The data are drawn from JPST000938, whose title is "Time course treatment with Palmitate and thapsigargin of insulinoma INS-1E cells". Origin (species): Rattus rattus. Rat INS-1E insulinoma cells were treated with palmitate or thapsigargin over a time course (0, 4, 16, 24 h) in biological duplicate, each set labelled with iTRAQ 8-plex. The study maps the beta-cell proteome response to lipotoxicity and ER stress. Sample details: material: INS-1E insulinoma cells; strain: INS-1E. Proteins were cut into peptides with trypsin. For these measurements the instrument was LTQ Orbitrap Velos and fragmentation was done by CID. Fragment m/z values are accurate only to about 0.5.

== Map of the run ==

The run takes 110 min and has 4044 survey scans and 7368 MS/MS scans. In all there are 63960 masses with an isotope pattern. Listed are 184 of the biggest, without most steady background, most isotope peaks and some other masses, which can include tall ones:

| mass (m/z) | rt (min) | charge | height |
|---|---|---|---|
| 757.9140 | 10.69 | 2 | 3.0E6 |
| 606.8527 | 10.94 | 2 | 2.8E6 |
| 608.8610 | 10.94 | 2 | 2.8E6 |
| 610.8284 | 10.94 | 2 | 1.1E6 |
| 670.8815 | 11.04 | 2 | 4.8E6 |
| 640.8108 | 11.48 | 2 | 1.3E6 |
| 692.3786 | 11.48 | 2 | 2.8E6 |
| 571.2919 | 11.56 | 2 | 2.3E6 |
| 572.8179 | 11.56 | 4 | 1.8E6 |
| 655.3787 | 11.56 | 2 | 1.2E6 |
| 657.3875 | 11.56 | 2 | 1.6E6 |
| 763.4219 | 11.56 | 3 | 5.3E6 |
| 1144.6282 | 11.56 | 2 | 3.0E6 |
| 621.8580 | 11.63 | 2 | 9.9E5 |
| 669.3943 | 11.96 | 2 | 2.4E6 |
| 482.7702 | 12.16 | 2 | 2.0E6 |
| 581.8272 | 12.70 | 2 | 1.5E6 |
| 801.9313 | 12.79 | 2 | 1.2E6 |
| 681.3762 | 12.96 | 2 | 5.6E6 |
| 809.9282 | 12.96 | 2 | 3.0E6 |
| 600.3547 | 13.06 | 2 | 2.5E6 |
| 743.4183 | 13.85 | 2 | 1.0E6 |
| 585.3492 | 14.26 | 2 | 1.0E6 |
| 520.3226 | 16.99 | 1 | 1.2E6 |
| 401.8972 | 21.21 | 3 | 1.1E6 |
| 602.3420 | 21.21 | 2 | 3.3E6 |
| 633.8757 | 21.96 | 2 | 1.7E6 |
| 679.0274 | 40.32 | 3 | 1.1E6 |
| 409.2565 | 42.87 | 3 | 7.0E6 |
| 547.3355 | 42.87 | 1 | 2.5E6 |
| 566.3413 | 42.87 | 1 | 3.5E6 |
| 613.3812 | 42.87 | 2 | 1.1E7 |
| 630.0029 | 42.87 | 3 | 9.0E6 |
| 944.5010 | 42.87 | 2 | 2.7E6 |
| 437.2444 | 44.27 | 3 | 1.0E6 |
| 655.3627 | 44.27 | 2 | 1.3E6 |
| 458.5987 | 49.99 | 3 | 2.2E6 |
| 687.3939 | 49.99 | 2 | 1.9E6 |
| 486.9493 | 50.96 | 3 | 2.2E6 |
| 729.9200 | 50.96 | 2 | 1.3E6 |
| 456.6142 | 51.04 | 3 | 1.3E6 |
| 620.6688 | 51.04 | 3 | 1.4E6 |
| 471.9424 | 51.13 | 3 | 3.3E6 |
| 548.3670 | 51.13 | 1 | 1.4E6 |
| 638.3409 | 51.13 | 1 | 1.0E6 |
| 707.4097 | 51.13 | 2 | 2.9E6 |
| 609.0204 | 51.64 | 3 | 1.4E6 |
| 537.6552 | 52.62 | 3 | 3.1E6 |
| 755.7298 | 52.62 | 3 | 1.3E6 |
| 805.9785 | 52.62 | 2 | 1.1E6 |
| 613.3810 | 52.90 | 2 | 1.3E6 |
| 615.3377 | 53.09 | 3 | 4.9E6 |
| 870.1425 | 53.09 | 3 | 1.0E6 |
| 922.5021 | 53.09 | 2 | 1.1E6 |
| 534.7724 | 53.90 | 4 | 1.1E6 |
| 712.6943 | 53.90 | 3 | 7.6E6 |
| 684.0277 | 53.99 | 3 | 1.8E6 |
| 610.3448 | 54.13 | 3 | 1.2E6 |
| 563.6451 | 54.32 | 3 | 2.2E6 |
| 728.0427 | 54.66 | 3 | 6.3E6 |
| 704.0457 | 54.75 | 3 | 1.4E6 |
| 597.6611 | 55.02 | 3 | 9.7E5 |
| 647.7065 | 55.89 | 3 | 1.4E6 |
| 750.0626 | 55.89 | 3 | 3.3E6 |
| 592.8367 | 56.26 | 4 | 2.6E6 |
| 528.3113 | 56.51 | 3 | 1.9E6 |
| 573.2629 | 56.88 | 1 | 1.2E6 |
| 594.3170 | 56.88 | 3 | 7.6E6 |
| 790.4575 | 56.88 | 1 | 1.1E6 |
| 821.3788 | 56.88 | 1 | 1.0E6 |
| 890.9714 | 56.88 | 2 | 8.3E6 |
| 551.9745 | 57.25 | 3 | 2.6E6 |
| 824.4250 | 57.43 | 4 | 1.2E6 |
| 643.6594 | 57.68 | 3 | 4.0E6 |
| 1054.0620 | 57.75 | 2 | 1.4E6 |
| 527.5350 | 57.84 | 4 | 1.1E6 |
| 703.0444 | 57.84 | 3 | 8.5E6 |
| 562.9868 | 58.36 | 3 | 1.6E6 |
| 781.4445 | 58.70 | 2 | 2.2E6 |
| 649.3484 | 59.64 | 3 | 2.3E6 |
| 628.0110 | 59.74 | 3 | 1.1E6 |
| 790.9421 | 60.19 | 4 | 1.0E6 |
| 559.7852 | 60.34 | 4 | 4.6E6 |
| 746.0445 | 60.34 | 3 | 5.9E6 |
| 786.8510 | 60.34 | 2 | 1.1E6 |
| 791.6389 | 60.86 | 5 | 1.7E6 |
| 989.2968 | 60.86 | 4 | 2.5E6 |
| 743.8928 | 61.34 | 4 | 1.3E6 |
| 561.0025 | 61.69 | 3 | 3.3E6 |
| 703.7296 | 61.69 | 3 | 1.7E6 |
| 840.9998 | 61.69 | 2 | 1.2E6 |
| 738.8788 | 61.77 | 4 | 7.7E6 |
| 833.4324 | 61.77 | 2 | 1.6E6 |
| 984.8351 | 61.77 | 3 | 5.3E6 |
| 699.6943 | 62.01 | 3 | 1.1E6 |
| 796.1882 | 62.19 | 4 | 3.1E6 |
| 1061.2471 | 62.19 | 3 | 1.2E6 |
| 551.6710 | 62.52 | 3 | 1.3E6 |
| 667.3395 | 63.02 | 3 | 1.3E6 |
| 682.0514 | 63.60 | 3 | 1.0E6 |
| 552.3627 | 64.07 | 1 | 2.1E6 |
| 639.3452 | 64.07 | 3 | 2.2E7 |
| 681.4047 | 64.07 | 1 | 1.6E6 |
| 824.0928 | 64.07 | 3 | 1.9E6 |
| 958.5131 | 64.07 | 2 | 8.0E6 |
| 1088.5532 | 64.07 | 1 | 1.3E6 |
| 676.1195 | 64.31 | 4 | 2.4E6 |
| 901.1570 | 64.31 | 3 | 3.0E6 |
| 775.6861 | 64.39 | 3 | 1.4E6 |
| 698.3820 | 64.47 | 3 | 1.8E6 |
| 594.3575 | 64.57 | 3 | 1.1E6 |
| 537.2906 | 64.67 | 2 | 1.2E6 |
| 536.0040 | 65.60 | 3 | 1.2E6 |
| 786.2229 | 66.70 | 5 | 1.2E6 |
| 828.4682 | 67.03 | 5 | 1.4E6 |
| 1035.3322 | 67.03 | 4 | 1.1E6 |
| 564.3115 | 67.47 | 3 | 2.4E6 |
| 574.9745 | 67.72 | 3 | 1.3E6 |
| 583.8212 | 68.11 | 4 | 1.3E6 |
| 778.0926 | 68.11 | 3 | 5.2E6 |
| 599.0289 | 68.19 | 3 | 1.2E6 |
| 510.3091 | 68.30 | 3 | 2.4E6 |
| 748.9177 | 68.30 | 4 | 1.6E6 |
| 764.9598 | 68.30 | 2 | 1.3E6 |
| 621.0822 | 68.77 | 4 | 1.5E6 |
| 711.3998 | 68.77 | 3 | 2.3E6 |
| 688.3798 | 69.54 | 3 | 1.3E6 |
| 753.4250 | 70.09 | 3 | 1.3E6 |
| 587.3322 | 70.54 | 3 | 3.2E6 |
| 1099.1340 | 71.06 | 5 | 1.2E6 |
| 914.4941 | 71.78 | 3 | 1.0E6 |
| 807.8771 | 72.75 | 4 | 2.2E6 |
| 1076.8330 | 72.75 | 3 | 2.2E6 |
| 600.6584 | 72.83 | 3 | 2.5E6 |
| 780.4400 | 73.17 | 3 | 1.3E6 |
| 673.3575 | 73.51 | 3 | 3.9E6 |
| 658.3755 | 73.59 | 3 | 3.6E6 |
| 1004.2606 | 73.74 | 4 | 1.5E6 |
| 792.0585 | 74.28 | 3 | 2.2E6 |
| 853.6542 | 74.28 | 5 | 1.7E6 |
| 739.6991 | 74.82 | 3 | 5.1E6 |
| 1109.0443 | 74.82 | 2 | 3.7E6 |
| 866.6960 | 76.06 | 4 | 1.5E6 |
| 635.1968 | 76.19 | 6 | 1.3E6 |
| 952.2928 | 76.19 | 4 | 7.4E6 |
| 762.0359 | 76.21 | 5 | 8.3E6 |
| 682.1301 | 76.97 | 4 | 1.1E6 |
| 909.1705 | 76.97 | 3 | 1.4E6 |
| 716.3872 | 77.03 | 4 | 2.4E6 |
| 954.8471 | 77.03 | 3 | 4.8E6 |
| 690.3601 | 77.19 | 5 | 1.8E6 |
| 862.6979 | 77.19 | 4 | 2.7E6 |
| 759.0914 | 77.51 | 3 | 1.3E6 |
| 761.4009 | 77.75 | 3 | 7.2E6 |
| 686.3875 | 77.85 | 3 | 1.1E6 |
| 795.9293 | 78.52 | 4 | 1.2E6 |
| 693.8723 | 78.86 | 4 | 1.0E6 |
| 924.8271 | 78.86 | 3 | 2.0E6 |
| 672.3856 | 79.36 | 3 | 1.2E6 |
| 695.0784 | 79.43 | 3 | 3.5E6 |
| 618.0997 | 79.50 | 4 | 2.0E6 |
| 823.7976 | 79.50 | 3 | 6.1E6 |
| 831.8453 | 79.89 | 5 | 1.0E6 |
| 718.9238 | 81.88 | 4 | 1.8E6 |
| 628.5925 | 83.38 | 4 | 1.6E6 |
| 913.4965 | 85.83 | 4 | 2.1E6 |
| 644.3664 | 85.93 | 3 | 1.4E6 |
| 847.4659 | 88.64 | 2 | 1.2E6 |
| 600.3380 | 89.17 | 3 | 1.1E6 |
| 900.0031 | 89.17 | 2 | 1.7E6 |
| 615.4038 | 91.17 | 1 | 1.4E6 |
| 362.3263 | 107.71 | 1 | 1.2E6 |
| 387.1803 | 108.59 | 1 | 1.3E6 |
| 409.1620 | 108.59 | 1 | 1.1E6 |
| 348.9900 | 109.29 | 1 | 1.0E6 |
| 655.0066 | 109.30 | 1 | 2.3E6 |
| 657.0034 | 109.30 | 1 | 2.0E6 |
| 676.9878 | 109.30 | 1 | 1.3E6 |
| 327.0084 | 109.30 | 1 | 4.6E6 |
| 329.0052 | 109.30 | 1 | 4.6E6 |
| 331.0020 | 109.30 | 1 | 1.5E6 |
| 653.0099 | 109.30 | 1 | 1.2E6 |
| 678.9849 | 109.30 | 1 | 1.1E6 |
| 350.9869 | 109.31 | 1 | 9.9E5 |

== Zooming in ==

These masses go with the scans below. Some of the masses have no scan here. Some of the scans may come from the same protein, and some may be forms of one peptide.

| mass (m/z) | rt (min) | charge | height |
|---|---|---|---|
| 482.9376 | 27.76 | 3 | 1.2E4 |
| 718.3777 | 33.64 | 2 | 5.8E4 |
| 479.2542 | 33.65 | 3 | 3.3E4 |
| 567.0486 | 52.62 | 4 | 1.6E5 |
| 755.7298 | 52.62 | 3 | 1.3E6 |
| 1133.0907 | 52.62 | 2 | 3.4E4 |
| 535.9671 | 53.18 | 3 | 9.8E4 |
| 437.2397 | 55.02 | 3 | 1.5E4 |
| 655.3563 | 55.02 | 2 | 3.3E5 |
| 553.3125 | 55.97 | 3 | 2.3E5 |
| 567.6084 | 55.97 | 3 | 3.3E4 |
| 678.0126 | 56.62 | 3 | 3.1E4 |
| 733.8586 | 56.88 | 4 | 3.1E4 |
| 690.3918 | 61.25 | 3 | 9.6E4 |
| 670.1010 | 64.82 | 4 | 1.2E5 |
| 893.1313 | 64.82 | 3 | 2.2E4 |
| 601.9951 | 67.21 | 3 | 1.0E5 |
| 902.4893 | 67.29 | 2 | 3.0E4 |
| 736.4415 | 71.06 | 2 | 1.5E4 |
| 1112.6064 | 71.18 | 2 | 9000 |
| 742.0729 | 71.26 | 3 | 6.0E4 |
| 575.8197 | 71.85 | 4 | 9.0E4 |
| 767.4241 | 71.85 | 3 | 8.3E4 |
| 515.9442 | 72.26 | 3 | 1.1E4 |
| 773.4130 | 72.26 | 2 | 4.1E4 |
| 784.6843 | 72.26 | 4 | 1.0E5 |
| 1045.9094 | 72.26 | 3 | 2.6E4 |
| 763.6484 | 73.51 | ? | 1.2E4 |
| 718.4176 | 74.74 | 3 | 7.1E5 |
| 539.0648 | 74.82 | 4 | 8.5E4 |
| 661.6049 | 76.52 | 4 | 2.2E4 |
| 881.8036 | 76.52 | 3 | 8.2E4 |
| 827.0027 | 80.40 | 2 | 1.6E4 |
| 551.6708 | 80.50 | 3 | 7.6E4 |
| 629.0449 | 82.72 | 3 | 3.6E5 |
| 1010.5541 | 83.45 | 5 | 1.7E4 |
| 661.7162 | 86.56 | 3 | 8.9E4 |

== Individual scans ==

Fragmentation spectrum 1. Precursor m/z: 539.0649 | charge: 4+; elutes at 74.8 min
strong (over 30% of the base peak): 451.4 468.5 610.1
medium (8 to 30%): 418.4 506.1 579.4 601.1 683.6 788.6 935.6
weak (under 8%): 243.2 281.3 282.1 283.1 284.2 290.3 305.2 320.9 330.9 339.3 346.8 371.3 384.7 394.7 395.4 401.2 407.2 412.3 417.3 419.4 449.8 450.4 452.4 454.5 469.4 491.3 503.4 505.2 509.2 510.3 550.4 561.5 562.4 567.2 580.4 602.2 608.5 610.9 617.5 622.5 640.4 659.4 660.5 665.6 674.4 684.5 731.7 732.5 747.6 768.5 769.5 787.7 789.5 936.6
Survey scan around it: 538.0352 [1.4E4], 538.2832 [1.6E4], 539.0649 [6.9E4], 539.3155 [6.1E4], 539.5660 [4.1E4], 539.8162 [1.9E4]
Rank 1: [iTRAQ8plex]-ILEQFPGGSIDLQK[iTRAQ8plex] 99%
From: Ethylmalonyl-CoA decarboxylase (Echdc1, Q6AYG5, Rattus norvegicus)
Fragment ions:
- y2^2+, 290.3
- y3^2+, 346.8
- b1, 418.4
- b1 isotope, 419.4
- y1, 451.4
- y1 isotope, 452.4
- b5^2+, 468.5
- y2-NH3, 562.4
- y2, 579.4
- y2 isotope, 580.4
- y9-H2O^2+, 601.1
- y9^2+, 610.1
- b9^2+, 617.5
- b3, 660.5
- y10^2+, 683.6
- y11^2+, 747.6
- b4, 788.6
- b5, 935.6
- b5 isotope, 936.6

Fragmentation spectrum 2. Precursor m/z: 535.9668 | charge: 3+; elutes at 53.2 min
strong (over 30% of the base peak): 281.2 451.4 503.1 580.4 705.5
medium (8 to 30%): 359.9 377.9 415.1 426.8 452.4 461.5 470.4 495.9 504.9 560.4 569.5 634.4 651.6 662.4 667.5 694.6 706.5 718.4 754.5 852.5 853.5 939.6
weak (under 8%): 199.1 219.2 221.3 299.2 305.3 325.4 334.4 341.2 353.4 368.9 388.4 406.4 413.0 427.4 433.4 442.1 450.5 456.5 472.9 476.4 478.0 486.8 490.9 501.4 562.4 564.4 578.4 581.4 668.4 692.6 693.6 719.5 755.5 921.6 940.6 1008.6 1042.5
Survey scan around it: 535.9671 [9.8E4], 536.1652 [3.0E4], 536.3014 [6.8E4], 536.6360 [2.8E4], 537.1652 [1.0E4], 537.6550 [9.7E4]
Rank 1: [iTRAQ8plex]-TLDAFSSEK[iTRAQ8plex] 99%
From: Serine/threonine-protein phosphatase CPPED1 (Cpped1, Q66H71, Rattus norvegicus)
Fragment ions:
- y3^2+, 334.4
- b4^2+, 353.4
- y4^2+, 377.9
- b1, 406.4
- b5^2+, 426.8
- y1-H2O, 433.4
- y1, 451.4
- y1 isotope, 452.4
- b6-H2O^2+, 461.5
- b6^2+, 470.4
- y6^2+, 486.8
- b2-H2O, 501.4
- b7-H2O^2+, 504.9
- y2-H2O, 562.4
- b8-H2O^2+, 569.5
- b8^2+, 578.4
- y2, 580.4
- y2 isotope, 581.4
- b3, 634.4
- y3, 667.5
- y3 isotope, 668.4
- b4, 705.5
- b4 isotope, 706.5
- y4, 754.5
- y4 isotope, 755.5
- b5, 852.5
- b5 isotope, 853.5
- b6, 939.6
- b6 isotope, 940.6
- b7-H2O, 1008.6

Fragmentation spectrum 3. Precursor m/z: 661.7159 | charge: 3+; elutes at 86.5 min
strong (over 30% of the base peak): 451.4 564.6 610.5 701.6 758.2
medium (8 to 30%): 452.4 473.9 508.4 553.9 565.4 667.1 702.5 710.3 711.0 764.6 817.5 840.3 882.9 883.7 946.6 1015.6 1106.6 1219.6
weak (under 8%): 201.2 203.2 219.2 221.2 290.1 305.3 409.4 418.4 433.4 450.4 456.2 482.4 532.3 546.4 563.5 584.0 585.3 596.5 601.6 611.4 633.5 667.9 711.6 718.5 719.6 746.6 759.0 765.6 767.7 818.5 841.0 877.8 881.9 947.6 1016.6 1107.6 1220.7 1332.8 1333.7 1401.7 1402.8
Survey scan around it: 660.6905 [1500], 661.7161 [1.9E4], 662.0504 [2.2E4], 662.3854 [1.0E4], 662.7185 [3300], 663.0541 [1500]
Rank 1: [iTRAQ8plex]-INDAVEC[Carbamidomethyl]LLSLK[iTRAQ8plex] 99%
From: Bifunctional glutamate/proline--tRNA ligase (Eprs1, A0A8I6GJ92, Rattus norvegicus)
Fragment ions:
- b1, 418.4
- y1-H2O, 433.4
- y1, 451.4
- y1 isotope, 452.4
- b6^2+, 473.9
- y2-H2O, 546.4
- b7^2+, 553.9
- y2, 564.6
- y2 isotope, 565.4
- b8^2+, 610.5
- b9^2+, 667.1
- b10-H2O^2+, 701.6
- b10^2+, 710.3
- b4, 718.5
- b4 isotope, 719.6
- y4-H2O, 746.6
- b11-H2O^2+, 758.2
- y4, 764.6
- y4 isotope, 765.6
- b5, 817.5
- b5 isotope, 818.5
- y5, 877.8
- b6, 946.6
- b6 isotope, 947.6
- b7, 1106.6
- b7 isotope, 1107.6
- b8, 1219.6
- b8 isotope, 1220.7
- b9, 1332.8
- b9 isotope, 1333.7
- b10-H2O, 1401.7
- b10-NH3, 1402.8

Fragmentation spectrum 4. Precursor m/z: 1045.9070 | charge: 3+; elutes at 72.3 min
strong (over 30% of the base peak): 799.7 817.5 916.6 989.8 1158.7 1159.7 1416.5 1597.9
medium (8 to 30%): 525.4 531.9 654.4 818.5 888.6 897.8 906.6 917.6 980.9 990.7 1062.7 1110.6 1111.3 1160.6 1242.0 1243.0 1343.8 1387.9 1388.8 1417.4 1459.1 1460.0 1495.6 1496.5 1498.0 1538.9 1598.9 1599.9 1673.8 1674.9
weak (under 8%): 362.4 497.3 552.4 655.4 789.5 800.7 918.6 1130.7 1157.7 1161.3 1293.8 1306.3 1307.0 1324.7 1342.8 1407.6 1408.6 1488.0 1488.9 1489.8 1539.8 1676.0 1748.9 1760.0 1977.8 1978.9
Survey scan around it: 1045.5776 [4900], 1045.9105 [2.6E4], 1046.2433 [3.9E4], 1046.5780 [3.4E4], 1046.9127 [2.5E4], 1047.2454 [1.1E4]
Rank 1: [iTRAQ8plex]-GYEYVLEPSPVPLPLDRPQETK[iTRAQ8plex] 99%
From: RCC1 like (Rcc1l, A0ABK0M5M7, Rattus norvegicus)
Fragment ions:
- b1, 362.4
- a2, 497.3
- b2, 525.4
- y6^2+, 531.9
- y2, 552.4
- b3, 654.4
- b3 isotope, 655.4
- a4, 789.5
- y11^2+, 799.7
- b4, 817.5
- y13^2+, 897.8
- y5, 906.6
- b5, 916.6
- b5 isotope, 917.6
- y15^2+, 989.8
- y6, 1062.7
- y17^2+, 1110.6
- a7, 1130.7
- b7, 1158.7
- b7 isotope, 1159.7
- y19^2+, 1242.0
- y20^2+, 1306.3
- b9-H2O, 1324.7
- b9, 1342.8
- y9, 1387.9
- y9 isotope, 1388.8
- b11, 1538.9
- b11 isotope, 1539.8
- y11, 1597.9
- y11 isotope, 1598.9
- b13, 1748.9

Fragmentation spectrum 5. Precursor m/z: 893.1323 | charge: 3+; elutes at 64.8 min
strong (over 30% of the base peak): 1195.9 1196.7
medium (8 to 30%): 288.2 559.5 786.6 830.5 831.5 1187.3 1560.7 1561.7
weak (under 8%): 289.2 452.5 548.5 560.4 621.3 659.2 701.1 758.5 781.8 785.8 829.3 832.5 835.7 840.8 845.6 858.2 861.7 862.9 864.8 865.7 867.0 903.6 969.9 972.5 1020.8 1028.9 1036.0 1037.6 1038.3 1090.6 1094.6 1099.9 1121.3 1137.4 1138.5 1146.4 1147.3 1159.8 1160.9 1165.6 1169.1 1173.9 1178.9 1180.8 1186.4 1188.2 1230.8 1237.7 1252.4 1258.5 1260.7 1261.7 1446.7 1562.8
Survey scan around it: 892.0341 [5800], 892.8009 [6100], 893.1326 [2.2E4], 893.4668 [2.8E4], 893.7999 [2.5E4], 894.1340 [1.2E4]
Rank 1: [iTRAQ8plex]-ERSPEVLSGGEDGAVRLW[Dioxidation]DLR 40%
From: THO complex subunit 6 homolog (Thoc6, Q6AY87, Rattus norvegicus), if the peptide is right
Fragment ions:
- y2, 288.2
- y9^2+ or y15^3+, 559.5
- y4, 621.3
- y14^2+, 781.8
- b5, 903.6
- b19^2+, 1195.9
- b20^2+, 1252.4
- b12, 1560.7
- b12 isotope, 1561.7

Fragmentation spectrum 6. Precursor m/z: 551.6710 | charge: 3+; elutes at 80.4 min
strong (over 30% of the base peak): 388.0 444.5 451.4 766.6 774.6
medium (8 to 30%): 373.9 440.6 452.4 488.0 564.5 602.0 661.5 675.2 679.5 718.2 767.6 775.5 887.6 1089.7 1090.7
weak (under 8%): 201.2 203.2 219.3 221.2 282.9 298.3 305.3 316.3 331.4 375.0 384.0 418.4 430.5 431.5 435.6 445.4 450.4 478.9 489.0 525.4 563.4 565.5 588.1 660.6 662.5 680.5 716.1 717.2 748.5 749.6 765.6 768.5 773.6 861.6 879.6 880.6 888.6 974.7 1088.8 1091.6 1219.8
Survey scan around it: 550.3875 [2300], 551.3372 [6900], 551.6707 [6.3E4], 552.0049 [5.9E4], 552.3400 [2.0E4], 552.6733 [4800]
Rank 1: [iTRAQ8plex]-LENIISDLK[iTRAQ8plex] 99%
From: Vacuolar protein sorting 13 homolog A (Vps13a, A0A8I5ZVN0, Rattus norvegicus)
Fragment ions:
- y2^2+, 282.9
- y4^2+, 384.0
- b4^2+, 388.0
- b1, 418.4
- y5-H2O^2+, 431.5
- y5^2+, 440.6
- b5^2+, 444.5
- y1, 451.4
- y1 isotope, 452.4
- b6-H2O^2+, 478.9
- b6^2+ or y6-H2O^2+, 488.0
- y2, 564.5
- y2 isotope, 565.5
- b8^2+, 602.0
- b3, 661.5
- y3, 679.5
- y3 isotope, 680.5
- y4-H2O, 748.5
- y4, 766.6
- y4 isotope, 767.6
- b4, 774.6
- b4 isotope, 775.5
- y5, 879.6
- y5 isotope, 880.6
- b5, 887.6
- b5 isotope, 888.6
- b6, 974.7
- b7, 1089.7
- b7 isotope, 1090.7

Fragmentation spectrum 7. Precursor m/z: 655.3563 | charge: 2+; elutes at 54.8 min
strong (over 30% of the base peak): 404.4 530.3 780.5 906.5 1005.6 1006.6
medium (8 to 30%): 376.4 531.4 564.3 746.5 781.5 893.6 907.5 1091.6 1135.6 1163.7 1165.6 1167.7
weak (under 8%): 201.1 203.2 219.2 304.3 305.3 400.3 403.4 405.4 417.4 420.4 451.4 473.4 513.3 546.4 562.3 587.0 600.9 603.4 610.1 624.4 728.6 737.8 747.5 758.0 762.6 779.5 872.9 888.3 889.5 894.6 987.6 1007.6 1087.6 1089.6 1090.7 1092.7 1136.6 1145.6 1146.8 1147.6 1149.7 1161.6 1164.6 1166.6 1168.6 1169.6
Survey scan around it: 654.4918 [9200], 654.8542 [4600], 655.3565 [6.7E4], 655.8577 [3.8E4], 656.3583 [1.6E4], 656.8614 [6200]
Rank 1: [iTRAQ8plex]-VC[Carbamidomethyl]TDLLER 99%
From: Zinc finger and BTB domain-containing protein 7A (Zbtb7a, Q9QZ48, Rattus norvegicus)
Fragment ions:
- y2, 304.3
- a1, 376.4
- y3-NH3, 400.3
- b1, 404.4
- b1 isotope, 405.4
- y3, 417.4
- y4-NH3, 513.3
- y4, 530.3
- y4 isotope, 531.4
- b2-H2O, 546.4
- b2, 564.3
- y6, 746.5
- y6 isotope, 747.5
- b4, 780.5
- b4 isotope, 781.5
- y7-NH3, 889.5
- b5, 893.6
- b5 isotope, 894.6
- y7, 906.5
- y7 isotope, 907.5
- b7, 1135.6
- b7 isotope, 1136.6

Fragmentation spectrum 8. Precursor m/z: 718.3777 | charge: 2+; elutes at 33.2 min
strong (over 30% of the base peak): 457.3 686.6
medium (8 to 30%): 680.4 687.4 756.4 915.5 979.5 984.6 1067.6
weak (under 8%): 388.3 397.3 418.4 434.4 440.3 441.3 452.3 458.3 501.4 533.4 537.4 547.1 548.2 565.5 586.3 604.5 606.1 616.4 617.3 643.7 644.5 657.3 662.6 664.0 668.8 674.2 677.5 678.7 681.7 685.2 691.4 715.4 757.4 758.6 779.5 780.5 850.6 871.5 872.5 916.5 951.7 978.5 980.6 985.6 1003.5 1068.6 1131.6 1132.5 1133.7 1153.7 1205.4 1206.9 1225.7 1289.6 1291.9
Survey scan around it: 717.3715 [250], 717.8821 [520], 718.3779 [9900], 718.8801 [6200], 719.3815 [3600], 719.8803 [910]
Rank 1: [iTRAQ8plex]-M[Oxidation]IDVAEPGQR 99%
From: Pumilio homolog 1 (Pum1, A6ISP6, Rattus norvegicus)
Fragment ions:
- y4-NH3, 440.3
- b1, 452.3
- y4, 457.3
- y4 isotope, 458.3
- y5, 586.3
- y6, 657.3
- b3, 680.4
- y7, 756.4
- y7 isotope, 757.4
- b4, 779.5
- b4 isotope, 780.5
- b5, 850.6
- y8, 871.5
- y8 isotope, 872.5
- b6, 979.5
- b6 isotope, 980.6
- y9, 984.6
- y9 isotope, 985.6

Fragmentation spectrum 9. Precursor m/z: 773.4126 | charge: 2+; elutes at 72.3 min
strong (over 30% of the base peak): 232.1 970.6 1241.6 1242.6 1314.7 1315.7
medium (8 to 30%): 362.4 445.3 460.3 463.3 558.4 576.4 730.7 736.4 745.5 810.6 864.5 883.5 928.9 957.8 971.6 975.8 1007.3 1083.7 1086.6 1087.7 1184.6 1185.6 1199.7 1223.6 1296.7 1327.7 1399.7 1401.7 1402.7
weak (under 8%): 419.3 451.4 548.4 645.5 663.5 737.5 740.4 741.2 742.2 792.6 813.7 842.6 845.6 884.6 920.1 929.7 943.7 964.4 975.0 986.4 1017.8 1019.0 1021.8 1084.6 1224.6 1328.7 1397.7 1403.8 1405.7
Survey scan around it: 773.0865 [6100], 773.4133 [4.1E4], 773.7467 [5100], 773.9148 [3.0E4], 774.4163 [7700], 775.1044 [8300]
Rank 1: [iTRAQ8plex]-GTISFFEIDGR 99%
From: Histone acetyltransferase KAT5 (Kat5, Q99MK2, Rattus norvegicus)
Fragment ions:
- y2, 232.1
- b1, 362.4
- b2-H2O, 445.3
- y4, 460.3
- b2, 463.3
- a3, 548.4
- b3-H2O, 558.4
- b3, 576.4
- b4-H2O, 645.5
- b4, 663.5
- y6, 736.4
- y6 isotope, 737.5
- b5-H2O, 792.6
- b5, 810.6
- y7, 883.5
- y7 isotope, 884.6
- y8, 970.6
- y8 isotope, 971.6
- y9, 1083.7
- y9 isotope, 1084.6
- b7, 1086.6
- b7 isotope, 1087.7
- y10, 1184.6
- y10 isotope, 1185.6
- b8, 1199.7
- b9-H2O, 1296.7
- b9, 1314.7
- b9 isotope, 1315.7

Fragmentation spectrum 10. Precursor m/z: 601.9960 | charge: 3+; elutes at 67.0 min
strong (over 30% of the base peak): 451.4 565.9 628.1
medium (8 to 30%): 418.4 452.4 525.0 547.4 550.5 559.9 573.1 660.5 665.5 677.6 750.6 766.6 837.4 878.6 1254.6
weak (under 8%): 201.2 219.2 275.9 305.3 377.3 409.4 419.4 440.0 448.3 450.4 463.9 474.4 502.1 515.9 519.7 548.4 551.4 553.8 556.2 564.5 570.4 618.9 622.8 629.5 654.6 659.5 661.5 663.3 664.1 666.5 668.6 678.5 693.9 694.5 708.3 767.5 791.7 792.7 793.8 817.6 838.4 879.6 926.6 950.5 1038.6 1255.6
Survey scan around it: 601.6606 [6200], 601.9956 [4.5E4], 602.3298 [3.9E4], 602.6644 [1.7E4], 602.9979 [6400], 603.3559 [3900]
Rank 1: [iTRAQ8plex]-LELW[Dioxidation]C[Carbamidomethyl]TDVK[iTRAQ8plex] 90%
From: 26S proteasome non-ATPase regulatory subunit 13 (Psmd13, B0BN93, Rattus norvegicus)
Fragment ions:
- y2^2+, 275.9
- b1, 418.4
- b1 isotope, 419.4
- b4^2+, 440.0
- y1, 451.4
- y1 isotope, 452.4
- y5^2+, 463.9
- b2, 547.4
- b2 isotope, 548.4
- y2, 550.5
- y2 isotope, 551.4
- b6^2+, 570.4
- y6^2+, 573.1
- b7-H2O^2+, 618.9
- b7^2+, 628.1
- y7^2+, 629.5
- b3, 660.5
- b3 isotope, 661.5
- y3, 665.5
- y3 isotope, 666.5
- b8^2+, 677.6
- y8^2+, 693.9
- y4, 766.6
- y4 isotope, 767.5
- b4, 878.6
- b4 isotope, 879.6
- y5, 926.6
- b5, 1038.6
- b7, 1254.6
- b7 isotope, 1255.6

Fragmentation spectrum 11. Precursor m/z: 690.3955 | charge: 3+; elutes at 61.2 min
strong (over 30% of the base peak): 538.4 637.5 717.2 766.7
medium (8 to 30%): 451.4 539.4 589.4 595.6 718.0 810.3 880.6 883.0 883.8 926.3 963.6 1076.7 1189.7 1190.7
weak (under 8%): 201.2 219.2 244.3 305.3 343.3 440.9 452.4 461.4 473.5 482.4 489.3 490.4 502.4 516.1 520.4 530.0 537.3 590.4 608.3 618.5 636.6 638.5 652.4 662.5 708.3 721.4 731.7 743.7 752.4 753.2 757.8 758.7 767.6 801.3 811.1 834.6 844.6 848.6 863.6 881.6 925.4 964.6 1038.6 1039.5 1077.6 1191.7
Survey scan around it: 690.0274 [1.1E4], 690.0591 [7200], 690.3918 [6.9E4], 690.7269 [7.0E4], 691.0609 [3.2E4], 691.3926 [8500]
Rank 1: [iTRAQ8plex]-GQVTGTDLINEVSK[iTRAQ8plex] 99%
From: Sterol-4-alpha-carboxylate 3-dehydrogenase, decarboxylating (Nsdhl, Q5PPL3, Rattus norvegicus)
Fragment ions:
- y5^2+, 440.9
- y1, 451.4
- y1 isotope, 452.4
- b7^2+, 482.4
- b2, 490.4
- y2-H2O, 520.4
- y2, 538.4
- y2 isotope, 539.4
- b3, 589.4
- b3 isotope, 590.4
- b9^2+, 595.6
- y3, 637.5
- y3 isotope, 638.5
- b11^2+, 717.2
- b12^2+, 766.7
- b13^2+, 810.3
- b6, 848.6
- y5-NH3, 863.6
- y5, 880.6
- y5 isotope, 881.6
- b7, 963.6
- b7 isotope, 964.6
- b8, 1076.7
- b8 isotope, 1077.6
- b9, 1189.7
- b9 isotope, 1190.7

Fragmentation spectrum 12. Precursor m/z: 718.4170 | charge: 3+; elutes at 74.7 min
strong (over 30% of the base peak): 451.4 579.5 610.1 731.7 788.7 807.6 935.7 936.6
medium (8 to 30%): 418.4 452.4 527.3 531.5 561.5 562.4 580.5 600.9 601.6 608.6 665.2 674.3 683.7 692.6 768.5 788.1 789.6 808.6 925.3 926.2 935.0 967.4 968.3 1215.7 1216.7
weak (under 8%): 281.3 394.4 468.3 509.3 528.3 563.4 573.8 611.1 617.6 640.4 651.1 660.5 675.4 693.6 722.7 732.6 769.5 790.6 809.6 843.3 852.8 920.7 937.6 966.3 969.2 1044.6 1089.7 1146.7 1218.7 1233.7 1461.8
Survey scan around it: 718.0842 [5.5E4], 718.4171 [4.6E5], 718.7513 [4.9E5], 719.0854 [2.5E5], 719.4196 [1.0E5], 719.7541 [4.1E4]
The same neutral mass as scan 1, in a different charge state and at about the same time. Shared peaks include scan 1's b1, b3, b5, b9^2+, y1, y2, y9^2+ and y10^2+.
Rank 1: [iTRAQ8plex]-ILEQFPGGSIDLQK[iTRAQ8plex] 99%
From: Ethylmalonyl-CoA decarboxylase (Echdc1, Q6AYG5, Rattus norvegicus)
Fragment ions:
- b1, 418.4
- y1, 451.4
- y1 isotope, 452.4
- b2, 531.5
- y8^2+ or y2-H2O, 561.5
- y2-NH3, 562.4
- y2-NH3 isotope, 563.4
- y2, 579.5
- y2 isotope, 580.5
- y9-H2O^2+, 600.9
- b9-H2O^2+, 608.6
- y9^2+, 610.1
- b9^2+, 617.6
- b3, 660.5
- b10-H2O^2+, 665.2
- y10^2+, 683.7
- y3, 692.6
- y3 isotope, 693.6
- b11-H2O^2+, 722.7
- b11^2+, 731.7
- b12^2+, 788.1
- y4, 807.6
- y4 isotope, 808.6
- b13-H2O^2+, 843.3
- y5, 920.7
- b5, 935.7
- b5 isotope, 936.6
- b7, 1089.7
- b8, 1146.7
- b9-H2O, 1215.7
- b9-H2O isotope, 1216.7
- y9, 1218.7
- b9, 1233.7
- b11, 1461.8

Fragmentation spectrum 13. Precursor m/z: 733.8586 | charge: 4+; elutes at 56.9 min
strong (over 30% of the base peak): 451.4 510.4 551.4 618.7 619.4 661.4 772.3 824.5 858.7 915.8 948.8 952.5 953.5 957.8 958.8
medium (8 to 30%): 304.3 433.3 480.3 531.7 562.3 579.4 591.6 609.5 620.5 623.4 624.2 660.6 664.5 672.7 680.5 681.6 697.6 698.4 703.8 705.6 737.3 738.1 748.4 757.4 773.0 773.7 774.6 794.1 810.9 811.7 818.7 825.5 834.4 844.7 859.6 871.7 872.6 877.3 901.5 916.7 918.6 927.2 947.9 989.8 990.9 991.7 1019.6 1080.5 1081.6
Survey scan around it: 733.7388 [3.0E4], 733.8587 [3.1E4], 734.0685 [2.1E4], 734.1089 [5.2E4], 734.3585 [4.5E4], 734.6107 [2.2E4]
Rank 1: [iTRAQ8plex]-QGEERDPEVELEHQQC[Carbamidomethyl]LAAFSR 99%
From: N-alpha-acetyltransferase 35, NatC auxiliary subunit (Naa35, Q6DKG0, Rattus norvegicus)
Fragment ions:
- b1, 433.3
- y4, 480.3
- b6^2+, 510.4
- y5, 551.4
- y10^2+, 609.5
- b13^3+, 618.7
- b8^2+, 623.4
- b14^3+, 661.4
- y6, 664.5
- b4, 748.4
- y19^3+, 772.3
- b11^2+, 794.1
- y7, 824.5
- y7 isotope, 825.5
- y14^2+, 844.7
- b12^2+, 858.7
- b13^2+, 927.2
- y8, 952.5
- y8 isotope, 953.5
- y16^2+, 957.8
- b6, 1019.6
- y9, 1080.5
- y9 isotope, 1081.6

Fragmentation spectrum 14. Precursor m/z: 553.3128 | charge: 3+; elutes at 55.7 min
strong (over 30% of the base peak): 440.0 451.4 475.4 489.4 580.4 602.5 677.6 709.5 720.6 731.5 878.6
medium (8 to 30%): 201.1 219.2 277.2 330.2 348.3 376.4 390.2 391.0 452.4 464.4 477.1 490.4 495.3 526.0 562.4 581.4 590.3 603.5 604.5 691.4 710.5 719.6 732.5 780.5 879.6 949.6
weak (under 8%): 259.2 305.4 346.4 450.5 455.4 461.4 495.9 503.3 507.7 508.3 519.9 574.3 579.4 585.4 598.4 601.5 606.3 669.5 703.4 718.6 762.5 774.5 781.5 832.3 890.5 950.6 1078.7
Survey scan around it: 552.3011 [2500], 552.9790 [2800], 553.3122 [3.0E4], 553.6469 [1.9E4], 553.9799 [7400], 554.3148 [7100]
Rank 1: [iTRAQ8plex]-ALLEM[Oxidation]AEEK[iTRAQ8plex] 99%
From: Taxilin alpha (Txlna, B2GV14, Rattus norvegicus)
Fragment ions:
- a1, 348.3
- b1, 376.4
- b5^2+, 440.0
- y1, 451.4
- y1 isotope, 452.4
- y5-H2O^2+, 455.4
- a2, 461.4
- y5^2+, 464.4
- b6^2+, 475.4
- b2, 489.4
- b2 isotope, 490.4
- y6-H2O^2+, 519.9
- y2-H2O, 562.4
- y2, 580.4
- y2 isotope, 581.4
- b3, 602.5
- b3 isotope, 603.5
- b8^2+, 604.5
- y3-H2O, 691.4
- y3, 709.5
- y3 isotope, 710.5
- b4, 731.5
- b4 isotope, 732.5
- y4-H2O, 762.5
- y4, 780.5
- y4 isotope, 781.5
- b5, 878.6
- b5 isotope, 879.6
- b6, 949.6
- b6 isotope, 950.6
- b7, 1078.7

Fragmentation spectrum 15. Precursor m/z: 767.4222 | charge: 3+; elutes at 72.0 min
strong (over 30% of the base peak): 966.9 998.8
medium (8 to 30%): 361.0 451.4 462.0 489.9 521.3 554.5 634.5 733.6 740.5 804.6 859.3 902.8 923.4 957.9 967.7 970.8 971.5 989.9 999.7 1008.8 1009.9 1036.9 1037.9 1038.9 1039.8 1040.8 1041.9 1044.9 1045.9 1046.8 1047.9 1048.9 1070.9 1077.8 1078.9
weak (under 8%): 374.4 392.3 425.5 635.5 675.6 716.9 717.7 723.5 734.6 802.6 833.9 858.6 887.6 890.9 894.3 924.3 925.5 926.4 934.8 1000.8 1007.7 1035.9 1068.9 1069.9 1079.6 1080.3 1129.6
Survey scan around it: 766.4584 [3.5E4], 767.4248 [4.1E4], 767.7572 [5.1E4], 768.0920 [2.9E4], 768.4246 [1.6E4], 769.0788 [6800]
Rank 1: [iTRAQ8plex]-SELVAM[Oxidation]LEEEELRK[iTRAQ8plex] 99%
From: ADP-ribosylation factor-like protein 1 (Arl1, P61212, Rattus norvegicus)
Fragment ions:
- y3^2+, 361.0
- b1, 392.3
- y4^2+, 425.5
- y1, 451.4
- y5^2+, 489.9
- b2, 521.3
- y6^2+, 554.5
- b3, 634.5
- b3 isotope, 635.5
- y8^2+, 675.6
- b4, 733.6
- b4 isotope, 734.6
- b5, 804.6

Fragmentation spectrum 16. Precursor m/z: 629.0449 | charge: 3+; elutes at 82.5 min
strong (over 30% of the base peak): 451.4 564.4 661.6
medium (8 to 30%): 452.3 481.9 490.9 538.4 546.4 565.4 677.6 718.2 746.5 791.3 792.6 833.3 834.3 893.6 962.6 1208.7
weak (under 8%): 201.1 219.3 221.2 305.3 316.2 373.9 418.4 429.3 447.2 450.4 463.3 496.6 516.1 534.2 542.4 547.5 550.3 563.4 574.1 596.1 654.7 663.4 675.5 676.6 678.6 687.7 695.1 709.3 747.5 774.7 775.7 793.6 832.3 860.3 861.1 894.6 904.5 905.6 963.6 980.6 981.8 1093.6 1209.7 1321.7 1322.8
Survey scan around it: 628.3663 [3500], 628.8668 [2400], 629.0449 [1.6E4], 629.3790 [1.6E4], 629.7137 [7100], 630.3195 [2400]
Rank 1: [iTRAQ8plex]-LQEAFSLDLLK[iTRAQ8plex] 99%
From: Large ribosomal subunit protein mL44 (Mrpl44, A6JW80, Rattus norvegicus)
Fragment ions:
- b1, 418.4
- b5^2+, 447.2
- y1, 451.4
- y1 isotope, 452.3
- b6-H2O^2+, 481.9
- b6^2+, 490.9
- b7-H2O^2+, 538.4
- b2, 546.4
- y2, 564.4
- y2 isotope, 565.4
- b9^2+, 661.6
- b3, 675.5
- b3 isotope, 676.6
- y3, 677.6
- y3 isotope, 678.6
- b10^2+, 718.2
- b4, 746.5
- b4 isotope, 747.5
- y4, 792.6
- y4 isotope, 793.6
- b5, 893.6
- b5 isotope, 894.6
- b6-H2O, 962.6
- b6, 980.6
- b6 isotope, 981.8
- b7, 1093.6
- b8, 1208.7
- b8 isotope, 1209.7
- b9, 1321.7
- b9 isotope, 1322.8

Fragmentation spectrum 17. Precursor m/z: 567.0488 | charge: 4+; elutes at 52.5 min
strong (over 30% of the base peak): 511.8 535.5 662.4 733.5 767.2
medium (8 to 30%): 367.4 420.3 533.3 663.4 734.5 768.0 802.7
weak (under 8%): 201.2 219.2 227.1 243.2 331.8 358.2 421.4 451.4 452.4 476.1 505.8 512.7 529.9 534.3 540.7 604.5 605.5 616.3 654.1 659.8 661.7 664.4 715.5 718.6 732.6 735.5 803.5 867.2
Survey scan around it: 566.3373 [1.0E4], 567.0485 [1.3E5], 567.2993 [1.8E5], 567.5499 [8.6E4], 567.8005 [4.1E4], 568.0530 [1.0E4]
Rank 1: [iTRAQ8plex]-DLEAPEVQESYRQQLR 99%
From: Large proline-rich protein BAG6 (Bag6, Q6MG49, Rattus norvegicus)
Fragment ions:
- b3^2+, 331.8
- b4^2+, 367.4
- b1, 420.3
- b1 isotope, 421.4
- y12^3+, 511.8
- b2, 533.3
- b2 isotope, 534.3
- y13^3+, 535.5
- y9^2+, 604.5
- y10^2+, 654.1
- b3, 662.4
- b3 isotope, 663.4
- y11^2+, 718.6
- b4, 733.5
- b4 isotope, 734.5
- y12^2+, 767.2
- y13^2+, 802.7

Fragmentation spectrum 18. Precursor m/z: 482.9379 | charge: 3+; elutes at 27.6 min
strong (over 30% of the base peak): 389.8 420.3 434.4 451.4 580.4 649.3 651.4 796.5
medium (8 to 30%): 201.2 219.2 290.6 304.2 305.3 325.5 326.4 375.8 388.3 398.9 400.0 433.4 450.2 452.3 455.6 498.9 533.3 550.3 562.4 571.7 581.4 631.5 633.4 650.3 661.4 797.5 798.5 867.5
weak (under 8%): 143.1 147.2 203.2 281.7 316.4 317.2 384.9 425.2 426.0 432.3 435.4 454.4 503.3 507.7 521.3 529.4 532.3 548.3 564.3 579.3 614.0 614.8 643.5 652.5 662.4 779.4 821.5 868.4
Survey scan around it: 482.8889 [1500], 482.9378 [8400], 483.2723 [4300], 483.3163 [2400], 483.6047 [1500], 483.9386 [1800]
Rank 1: [iTRAQ8plex]-QDTFAEK[iTRAQ8plex] 99%
From: Vacuolar protein sorting 13 homolog A (Vps13a, A0A8I5ZVN0, Rattus norvegicus)
Fragment ions:
- y3^2+, 326.4
- b4-H2O^2+, 389.8
- b4^2+, 398.9
- b5-H2O^2+, 425.2
- b1 or y1-H2O, 433.4
- b5^2+, 434.4
- y5^2+, 450.2
- y1, 451.4
- y1 isotope, 452.3
- b6^2+ or y6-H2O^2+, 498.9
- b2, 548.3
- y2-H2O, 562.4
- y2, 580.4
- y2 isotope, 581.4
- b3-H2O, 631.5
- y3-H2O, 633.4
- b3, 649.3
- b3 isotope, 650.3
- y3, 651.4
- y3 isotope, 652.5
- b4-NH3, 779.4
- b4, 796.5
- b4 isotope, 797.5
- b5, 867.5
- b5 isotope, 868.4

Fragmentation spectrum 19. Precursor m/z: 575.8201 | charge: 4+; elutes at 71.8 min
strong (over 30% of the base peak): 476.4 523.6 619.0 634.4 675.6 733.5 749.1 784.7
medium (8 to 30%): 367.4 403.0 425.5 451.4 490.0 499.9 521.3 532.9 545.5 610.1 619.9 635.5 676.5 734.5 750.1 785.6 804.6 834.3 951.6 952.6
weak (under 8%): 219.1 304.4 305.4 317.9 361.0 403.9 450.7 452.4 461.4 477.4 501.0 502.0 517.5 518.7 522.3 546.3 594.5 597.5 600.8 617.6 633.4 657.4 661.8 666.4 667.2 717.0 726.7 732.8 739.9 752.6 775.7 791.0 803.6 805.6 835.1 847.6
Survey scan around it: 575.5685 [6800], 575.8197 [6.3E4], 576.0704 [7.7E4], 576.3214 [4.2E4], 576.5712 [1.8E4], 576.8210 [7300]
Same neutral mass as scan 15, in a different charge state and at about the same time. Shared peaks include that scan's b2, b3, b4, b5, y1, y4^2+, y5^2+ and y8^2+.
Rank 1: [iTRAQ8plex]-SELVAM[Oxidation]LEEEELRK[iTRAQ8plex] 99%
From: ADP-ribosylation factor-like protein 1 (Arl1, P61212, Rattus norvegicus)
Fragment ions:
- y2^2+, 304.4
- b4^2+, 367.4
- b5^2+, 403.0
- y4^2+, 425.5
- y1, 451.4
- y1 isotope, 452.4
- b6^2+, 476.4
- y5^2+, 490.0
- y9^3+, 499.9
- b2, 521.3
- b2 isotope, 522.3
- y10^3+, 523.6
- b7^2+, 532.9
- b8^2+, 597.5
- y7-H2O^2+, 610.1
- y7^2+, 619.0
- b3, 634.4
- b3 isotope, 635.5
- y8^2+, 675.6
- b4, 733.5
- b4 isotope, 734.5
- y9^2+, 749.1
- y10^2+, 784.7
- b11^2+, 791.0
- b5, 804.6
- b5 isotope, 805.6
- y11^2+, 834.3
- b12^2+, 847.6
- b6, 951.6
- b6 isotope, 952.6

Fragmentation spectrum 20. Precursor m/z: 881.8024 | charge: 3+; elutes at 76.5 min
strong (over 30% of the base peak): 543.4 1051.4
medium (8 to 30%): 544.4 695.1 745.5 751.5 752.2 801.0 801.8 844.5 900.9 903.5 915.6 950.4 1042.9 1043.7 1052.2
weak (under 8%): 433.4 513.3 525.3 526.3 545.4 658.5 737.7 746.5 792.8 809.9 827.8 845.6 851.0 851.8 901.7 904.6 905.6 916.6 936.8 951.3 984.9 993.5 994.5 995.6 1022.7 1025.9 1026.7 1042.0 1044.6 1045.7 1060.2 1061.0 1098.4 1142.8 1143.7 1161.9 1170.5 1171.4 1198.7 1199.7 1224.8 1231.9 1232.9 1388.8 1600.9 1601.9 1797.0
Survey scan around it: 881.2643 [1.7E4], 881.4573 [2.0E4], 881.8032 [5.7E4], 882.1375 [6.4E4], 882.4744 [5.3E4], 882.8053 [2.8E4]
Rank 1: [iTRAQ8plex]-QQNLDRLSELVQAVSDPSSPR 99%
From: Tripeptidyl-peptidase 1 (Tpp1, Q9EQV6, Rattus norvegicus)
Fragment ions:
- b1, 433.4
- y10-H2O^2+, 513.3
- y5-H2O, 525.3
- y5-NH3, 526.3
- y5, 543.4
- b9^2+ or y19^3+, 695.1
- y7, 745.5
- y7 isotope, 746.5
- b10^2+, 751.5
- b11^2+, 801.0
- y8, 844.5
- y8 isotope, 845.6
- b13^2+, 900.9
- b5, 903.5
- b5 isotope, 904.6
- y9, 915.6
- y9 isotope, 916.6
- b14^2+, 950.4
- b16^2+, 1051.4
- y11, 1142.8
- y11 isotope, 1143.7
- b9, 1388.8
- b11, 1600.9
- b11 isotope, 1601.9

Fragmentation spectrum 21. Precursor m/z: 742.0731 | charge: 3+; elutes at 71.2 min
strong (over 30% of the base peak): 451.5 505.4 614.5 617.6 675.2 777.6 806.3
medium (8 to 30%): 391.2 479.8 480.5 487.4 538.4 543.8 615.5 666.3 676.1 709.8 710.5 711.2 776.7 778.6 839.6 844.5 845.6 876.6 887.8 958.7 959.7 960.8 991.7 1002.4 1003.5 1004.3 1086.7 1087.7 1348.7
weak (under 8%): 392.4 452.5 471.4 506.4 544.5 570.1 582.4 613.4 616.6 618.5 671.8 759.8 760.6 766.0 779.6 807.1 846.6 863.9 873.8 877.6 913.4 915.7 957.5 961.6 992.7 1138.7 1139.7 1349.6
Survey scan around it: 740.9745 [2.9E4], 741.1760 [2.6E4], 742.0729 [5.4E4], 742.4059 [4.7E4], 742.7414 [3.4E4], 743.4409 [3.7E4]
Rank 1: [iTRAQ8plex]-SLPENIQFDVYYK[iTRAQ8plex] 99%
From: Amyloid protein-binding protein 2 (Appbp2, A5HK05, Rattus norvegicus)
Fragment ions:
- b1, 392.4
- y1, 451.5
- y1 isotope, 452.5
- b6^2+, 479.8
- b2-H2O, 487.4
- b2, 505.4
- b2 isotope, 506.4
- b7^2+, 543.8
- y6^2+, 570.1
- y2, 614.5
- y2 isotope, 615.5
- b8^2+, 617.6
- b9^2+, 675.2
- y3, 777.6
- y3 isotope, 778.6
- b11^2+, 806.3
- y4, 876.6
- y4 isotope, 877.6
- b12^2+, 887.8
- b6, 958.7
- b6 isotope, 959.7
- y5, 991.7
- y5 isotope, 992.7
- b7, 1086.7
- b7 isotope, 1087.7
- y6, 1138.7
- y6 isotope, 1139.7
- b9, 1348.7
- b9 isotope, 1349.6

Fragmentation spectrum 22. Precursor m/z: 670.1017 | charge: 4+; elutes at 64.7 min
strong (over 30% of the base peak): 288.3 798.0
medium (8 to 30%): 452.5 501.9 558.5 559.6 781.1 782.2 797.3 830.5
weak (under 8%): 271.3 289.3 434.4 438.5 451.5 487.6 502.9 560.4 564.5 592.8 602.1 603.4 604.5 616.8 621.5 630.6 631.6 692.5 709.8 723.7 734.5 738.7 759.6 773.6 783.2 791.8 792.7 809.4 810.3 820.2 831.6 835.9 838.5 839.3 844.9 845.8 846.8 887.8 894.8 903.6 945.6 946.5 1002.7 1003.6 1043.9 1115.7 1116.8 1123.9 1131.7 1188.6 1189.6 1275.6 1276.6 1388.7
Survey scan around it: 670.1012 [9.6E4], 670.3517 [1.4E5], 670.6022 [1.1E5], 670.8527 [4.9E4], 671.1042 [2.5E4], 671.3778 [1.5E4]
Rank 1: [iTRAQ8plex]-ERSPEVLSGGEDGAVRLW[Dioxidation]DLR 85%
From: THO complex subunit 6 homolog (Thoc6, Q6AY87, Rattus norvegicus)
Fragment ions:
- y2, 288.3
- b5^2+, 452.5
- b6^2+, 501.9
- b7^2+, 558.5
- y9^2+ or y15^3+, 559.6
- b8^2+, 602.1
- y4-H2O, 603.4
- y4-NH3, 604.5
- y4, 621.5
- b9^2+, 630.6
- b11^2+, 723.7
- y13^2+, 738.7
- b12^2+, 781.1
- b13^2+, 809.4
- y15^2+, 838.5
- b14^2+, 844.9
- b5, 903.6
- b6, 1002.7
- b6 isotope, 1003.6
- b7, 1115.7
- b7 isotope, 1116.8

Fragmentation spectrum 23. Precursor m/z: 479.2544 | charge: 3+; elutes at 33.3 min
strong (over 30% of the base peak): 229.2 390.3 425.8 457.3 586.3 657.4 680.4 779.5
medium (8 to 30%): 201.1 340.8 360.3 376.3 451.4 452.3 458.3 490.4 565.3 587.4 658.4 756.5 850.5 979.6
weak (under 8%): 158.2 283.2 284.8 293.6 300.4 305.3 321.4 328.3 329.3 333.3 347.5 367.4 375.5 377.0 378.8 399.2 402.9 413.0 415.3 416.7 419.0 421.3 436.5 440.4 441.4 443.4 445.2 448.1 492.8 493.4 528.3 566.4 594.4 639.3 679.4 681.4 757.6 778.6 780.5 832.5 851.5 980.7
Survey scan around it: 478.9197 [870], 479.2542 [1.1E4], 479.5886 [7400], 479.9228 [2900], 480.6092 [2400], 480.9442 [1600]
The same neutral mass as scan 8, in a different charge state and at about the same time. Shared peaks include that scan's b3, b4, b5, b6, y4, y5, y6 and y7.
Rank 1: [iTRAQ8plex]-M[Oxidation]IDVAEPGQR 99%
From: Pumilio homolog 1 (Pum1, A6ISP6, Rattus norvegicus)
Fragment ions:
- y1-NH3, 158.2
- y4^2+, 229.2
- y5^2+, 293.6
- y6^2+, 329.3
- b3^2+, 340.8
- y3, 360.3
- y7^2+, 378.8
- b4^2+, 390.3
- b5^2+, 425.8
- y8^2+, 436.5
- b1, 452.3
- y4, 457.3
- y4 isotope, 458.3
- b6^2+, 490.4
- y9^2+, 492.8
- b2, 565.3
- b2 isotope, 566.4
- y5, 586.3
- y5 isotope, 587.4
- y6, 657.4
- y6 isotope, 658.4
- b3, 680.4
- b3 isotope, 681.4
- y7, 756.5
- y7 isotope, 757.6
- b4, 779.5
- b4 isotope, 780.5
- b5-H2O, 832.5
- b5, 850.5
- b5 isotope, 851.5
- b6, 979.6
- b6 isotope, 980.7

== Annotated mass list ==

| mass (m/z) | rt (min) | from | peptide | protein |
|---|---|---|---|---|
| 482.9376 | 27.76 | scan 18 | [iTRAQ8plex]-QDTFAEK[iTRAQ8plex] | Vps13a |
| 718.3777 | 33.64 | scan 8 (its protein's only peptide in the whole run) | [iTRAQ8plex]-M[Oxidation]IDVAEPGQR | Pum1 (rests on one peptide) |
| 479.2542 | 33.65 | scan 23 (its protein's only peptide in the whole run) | [iTRAQ8plex]-M[Oxidation]IDVAEPGQR | Pum1 (rests on one peptide) |
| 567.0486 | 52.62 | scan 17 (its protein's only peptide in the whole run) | [iTRAQ8plex]-DLEAPEVQESYRQQLR | Bag6 (rests on one peptide) |
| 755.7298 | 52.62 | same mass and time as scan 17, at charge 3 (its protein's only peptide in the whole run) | [iTRAQ8plex]-DLEAPEVQESYRQQLR | Bag6 (rests on one peptide) |
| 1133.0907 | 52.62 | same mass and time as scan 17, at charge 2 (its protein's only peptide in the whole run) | [iTRAQ8plex]-DLEAPEVQESYRQQLR | Bag6 (rests on one peptide) |
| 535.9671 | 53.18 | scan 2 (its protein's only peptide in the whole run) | [iTRAQ8plex]-TLDAFSSEK[iTRAQ8plex] | Cpped1 (rests on one peptide) |
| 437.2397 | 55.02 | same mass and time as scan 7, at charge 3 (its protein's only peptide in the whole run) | [iTRAQ8plex]-VC[Carbamidomethyl]TDLLER | Zbtb7a (rests on one peptide) |
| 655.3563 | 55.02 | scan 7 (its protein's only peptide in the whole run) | [iTRAQ8plex]-VC[Carbamidomethyl]TDLLER | Zbtb7a (rests on one peptide) |
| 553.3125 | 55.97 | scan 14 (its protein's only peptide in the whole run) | [iTRAQ8plex]-ALLEM[Oxidation]AEEK[iTRAQ8plex] | Txlna (rests on one peptide) |
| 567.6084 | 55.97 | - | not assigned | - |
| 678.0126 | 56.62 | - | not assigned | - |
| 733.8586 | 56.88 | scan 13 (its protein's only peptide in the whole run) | [iTRAQ8plex]-QGEERDPEVELEHQQC[Carbamidomethyl]LAAFSR | Naa35 (rests on one peptide) |
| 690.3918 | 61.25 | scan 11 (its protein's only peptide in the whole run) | [iTRAQ8plex]-GQVTGTDLINEVSK[iTRAQ8plex] | Nsdhl (rests on one peptide) |
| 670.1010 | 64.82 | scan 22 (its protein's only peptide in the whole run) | [iTRAQ8plex]-ERSPEVLSGGEDGAVRLW[Dioxidation]DLR | Thoc6 (rests on one peptide) |
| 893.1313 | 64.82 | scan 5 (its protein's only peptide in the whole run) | [iTRAQ8plex]-ERSPEVLSGGEDGAVRLW[Dioxidation]DLR (only a guess) | Thoc6, if the peptide is right (rests on one peptide) |
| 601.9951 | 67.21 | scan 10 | [iTRAQ8plex]-LELW[Dioxidation]C[Carbamidomethyl]TDVK[iTRAQ8plex] | Psmd13 |
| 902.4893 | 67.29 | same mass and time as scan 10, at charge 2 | [iTRAQ8plex]-LELW[Dioxidation]C[Carbamidomethyl]TDVK[iTRAQ8plex] | Psmd13 |
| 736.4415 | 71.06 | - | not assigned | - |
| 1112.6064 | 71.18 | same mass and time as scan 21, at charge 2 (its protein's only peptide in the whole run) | [iTRAQ8plex]-SLPENIQFDVYYK[iTRAQ8plex] | Appbp2 (rests on one peptide) |
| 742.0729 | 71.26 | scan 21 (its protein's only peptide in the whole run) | [iTRAQ8plex]-SLPENIQFDVYYK[iTRAQ8plex] | Appbp2 (rests on one peptide) |
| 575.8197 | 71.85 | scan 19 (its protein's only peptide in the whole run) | [iTRAQ8plex]-SELVAM[Oxidation]LEEEELRK[iTRAQ8plex] | Arl1 (rests on one peptide) |
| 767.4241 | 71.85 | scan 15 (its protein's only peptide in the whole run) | [iTRAQ8plex]-SELVAM[Oxidation]LEEEELRK[iTRAQ8plex] | Arl1 (rests on one peptide) |
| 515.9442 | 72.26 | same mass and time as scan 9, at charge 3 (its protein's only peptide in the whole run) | [iTRAQ8plex]-GTISFFEIDGR | Kat5 (rests on one peptide) |
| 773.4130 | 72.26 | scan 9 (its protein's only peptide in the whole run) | [iTRAQ8plex]-GTISFFEIDGR | Kat5 (rests on one peptide) |
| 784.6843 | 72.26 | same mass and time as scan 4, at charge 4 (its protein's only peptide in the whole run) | [iTRAQ8plex]-GYEYVLEPSPVPLPLDRPQETK[iTRAQ8plex] | Rcc1l (rests on one peptide) |
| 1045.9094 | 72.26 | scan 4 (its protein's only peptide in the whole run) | [iTRAQ8plex]-GYEYVLEPSPVPLPLDRPQETK[iTRAQ8plex] | Rcc1l (rests on one peptide) |
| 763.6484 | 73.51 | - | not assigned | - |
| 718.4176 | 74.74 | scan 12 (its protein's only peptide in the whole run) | [iTRAQ8plex]-ILEQFPGGSIDLQK[iTRAQ8plex] | Echdc1 (rests on one peptide) |
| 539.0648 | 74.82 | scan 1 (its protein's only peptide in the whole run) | [iTRAQ8plex]-ILEQFPGGSIDLQK[iTRAQ8plex] | Echdc1 (rests on one peptide) |
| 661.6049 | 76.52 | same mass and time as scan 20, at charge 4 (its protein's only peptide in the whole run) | [iTRAQ8plex]-QQNLDRLSELVQAVSDPSSPR | Tpp1 (rests on one peptide) |
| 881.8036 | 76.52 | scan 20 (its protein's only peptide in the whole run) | [iTRAQ8plex]-QQNLDRLSELVQAVSDPSSPR | Tpp1 (rests on one peptide) |
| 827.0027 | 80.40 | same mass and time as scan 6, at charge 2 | [iTRAQ8plex]-LENIISDLK[iTRAQ8plex] | Vps13a |
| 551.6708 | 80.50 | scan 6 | [iTRAQ8plex]-LENIISDLK[iTRAQ8plex] | Vps13a |
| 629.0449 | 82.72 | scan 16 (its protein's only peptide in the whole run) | [iTRAQ8plex]-LQEAFSLDLLK[iTRAQ8plex] | Mrpl44 (rests on one peptide) |
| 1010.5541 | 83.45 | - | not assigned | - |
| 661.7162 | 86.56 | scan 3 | [iTRAQ8plex]-INDAVEC[Carbamidomethyl]LLSLK[iTRAQ8plex] | Eprs1 |

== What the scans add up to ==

- Scans 6 and 18: 2 peptides of Vacuolar protein sorting 13 homolog A (Vps13a, A0A8I5ZVN0, Rattus norvegicus). These scans cover residues 136-142 and 1426-1434 of its 3456 residues.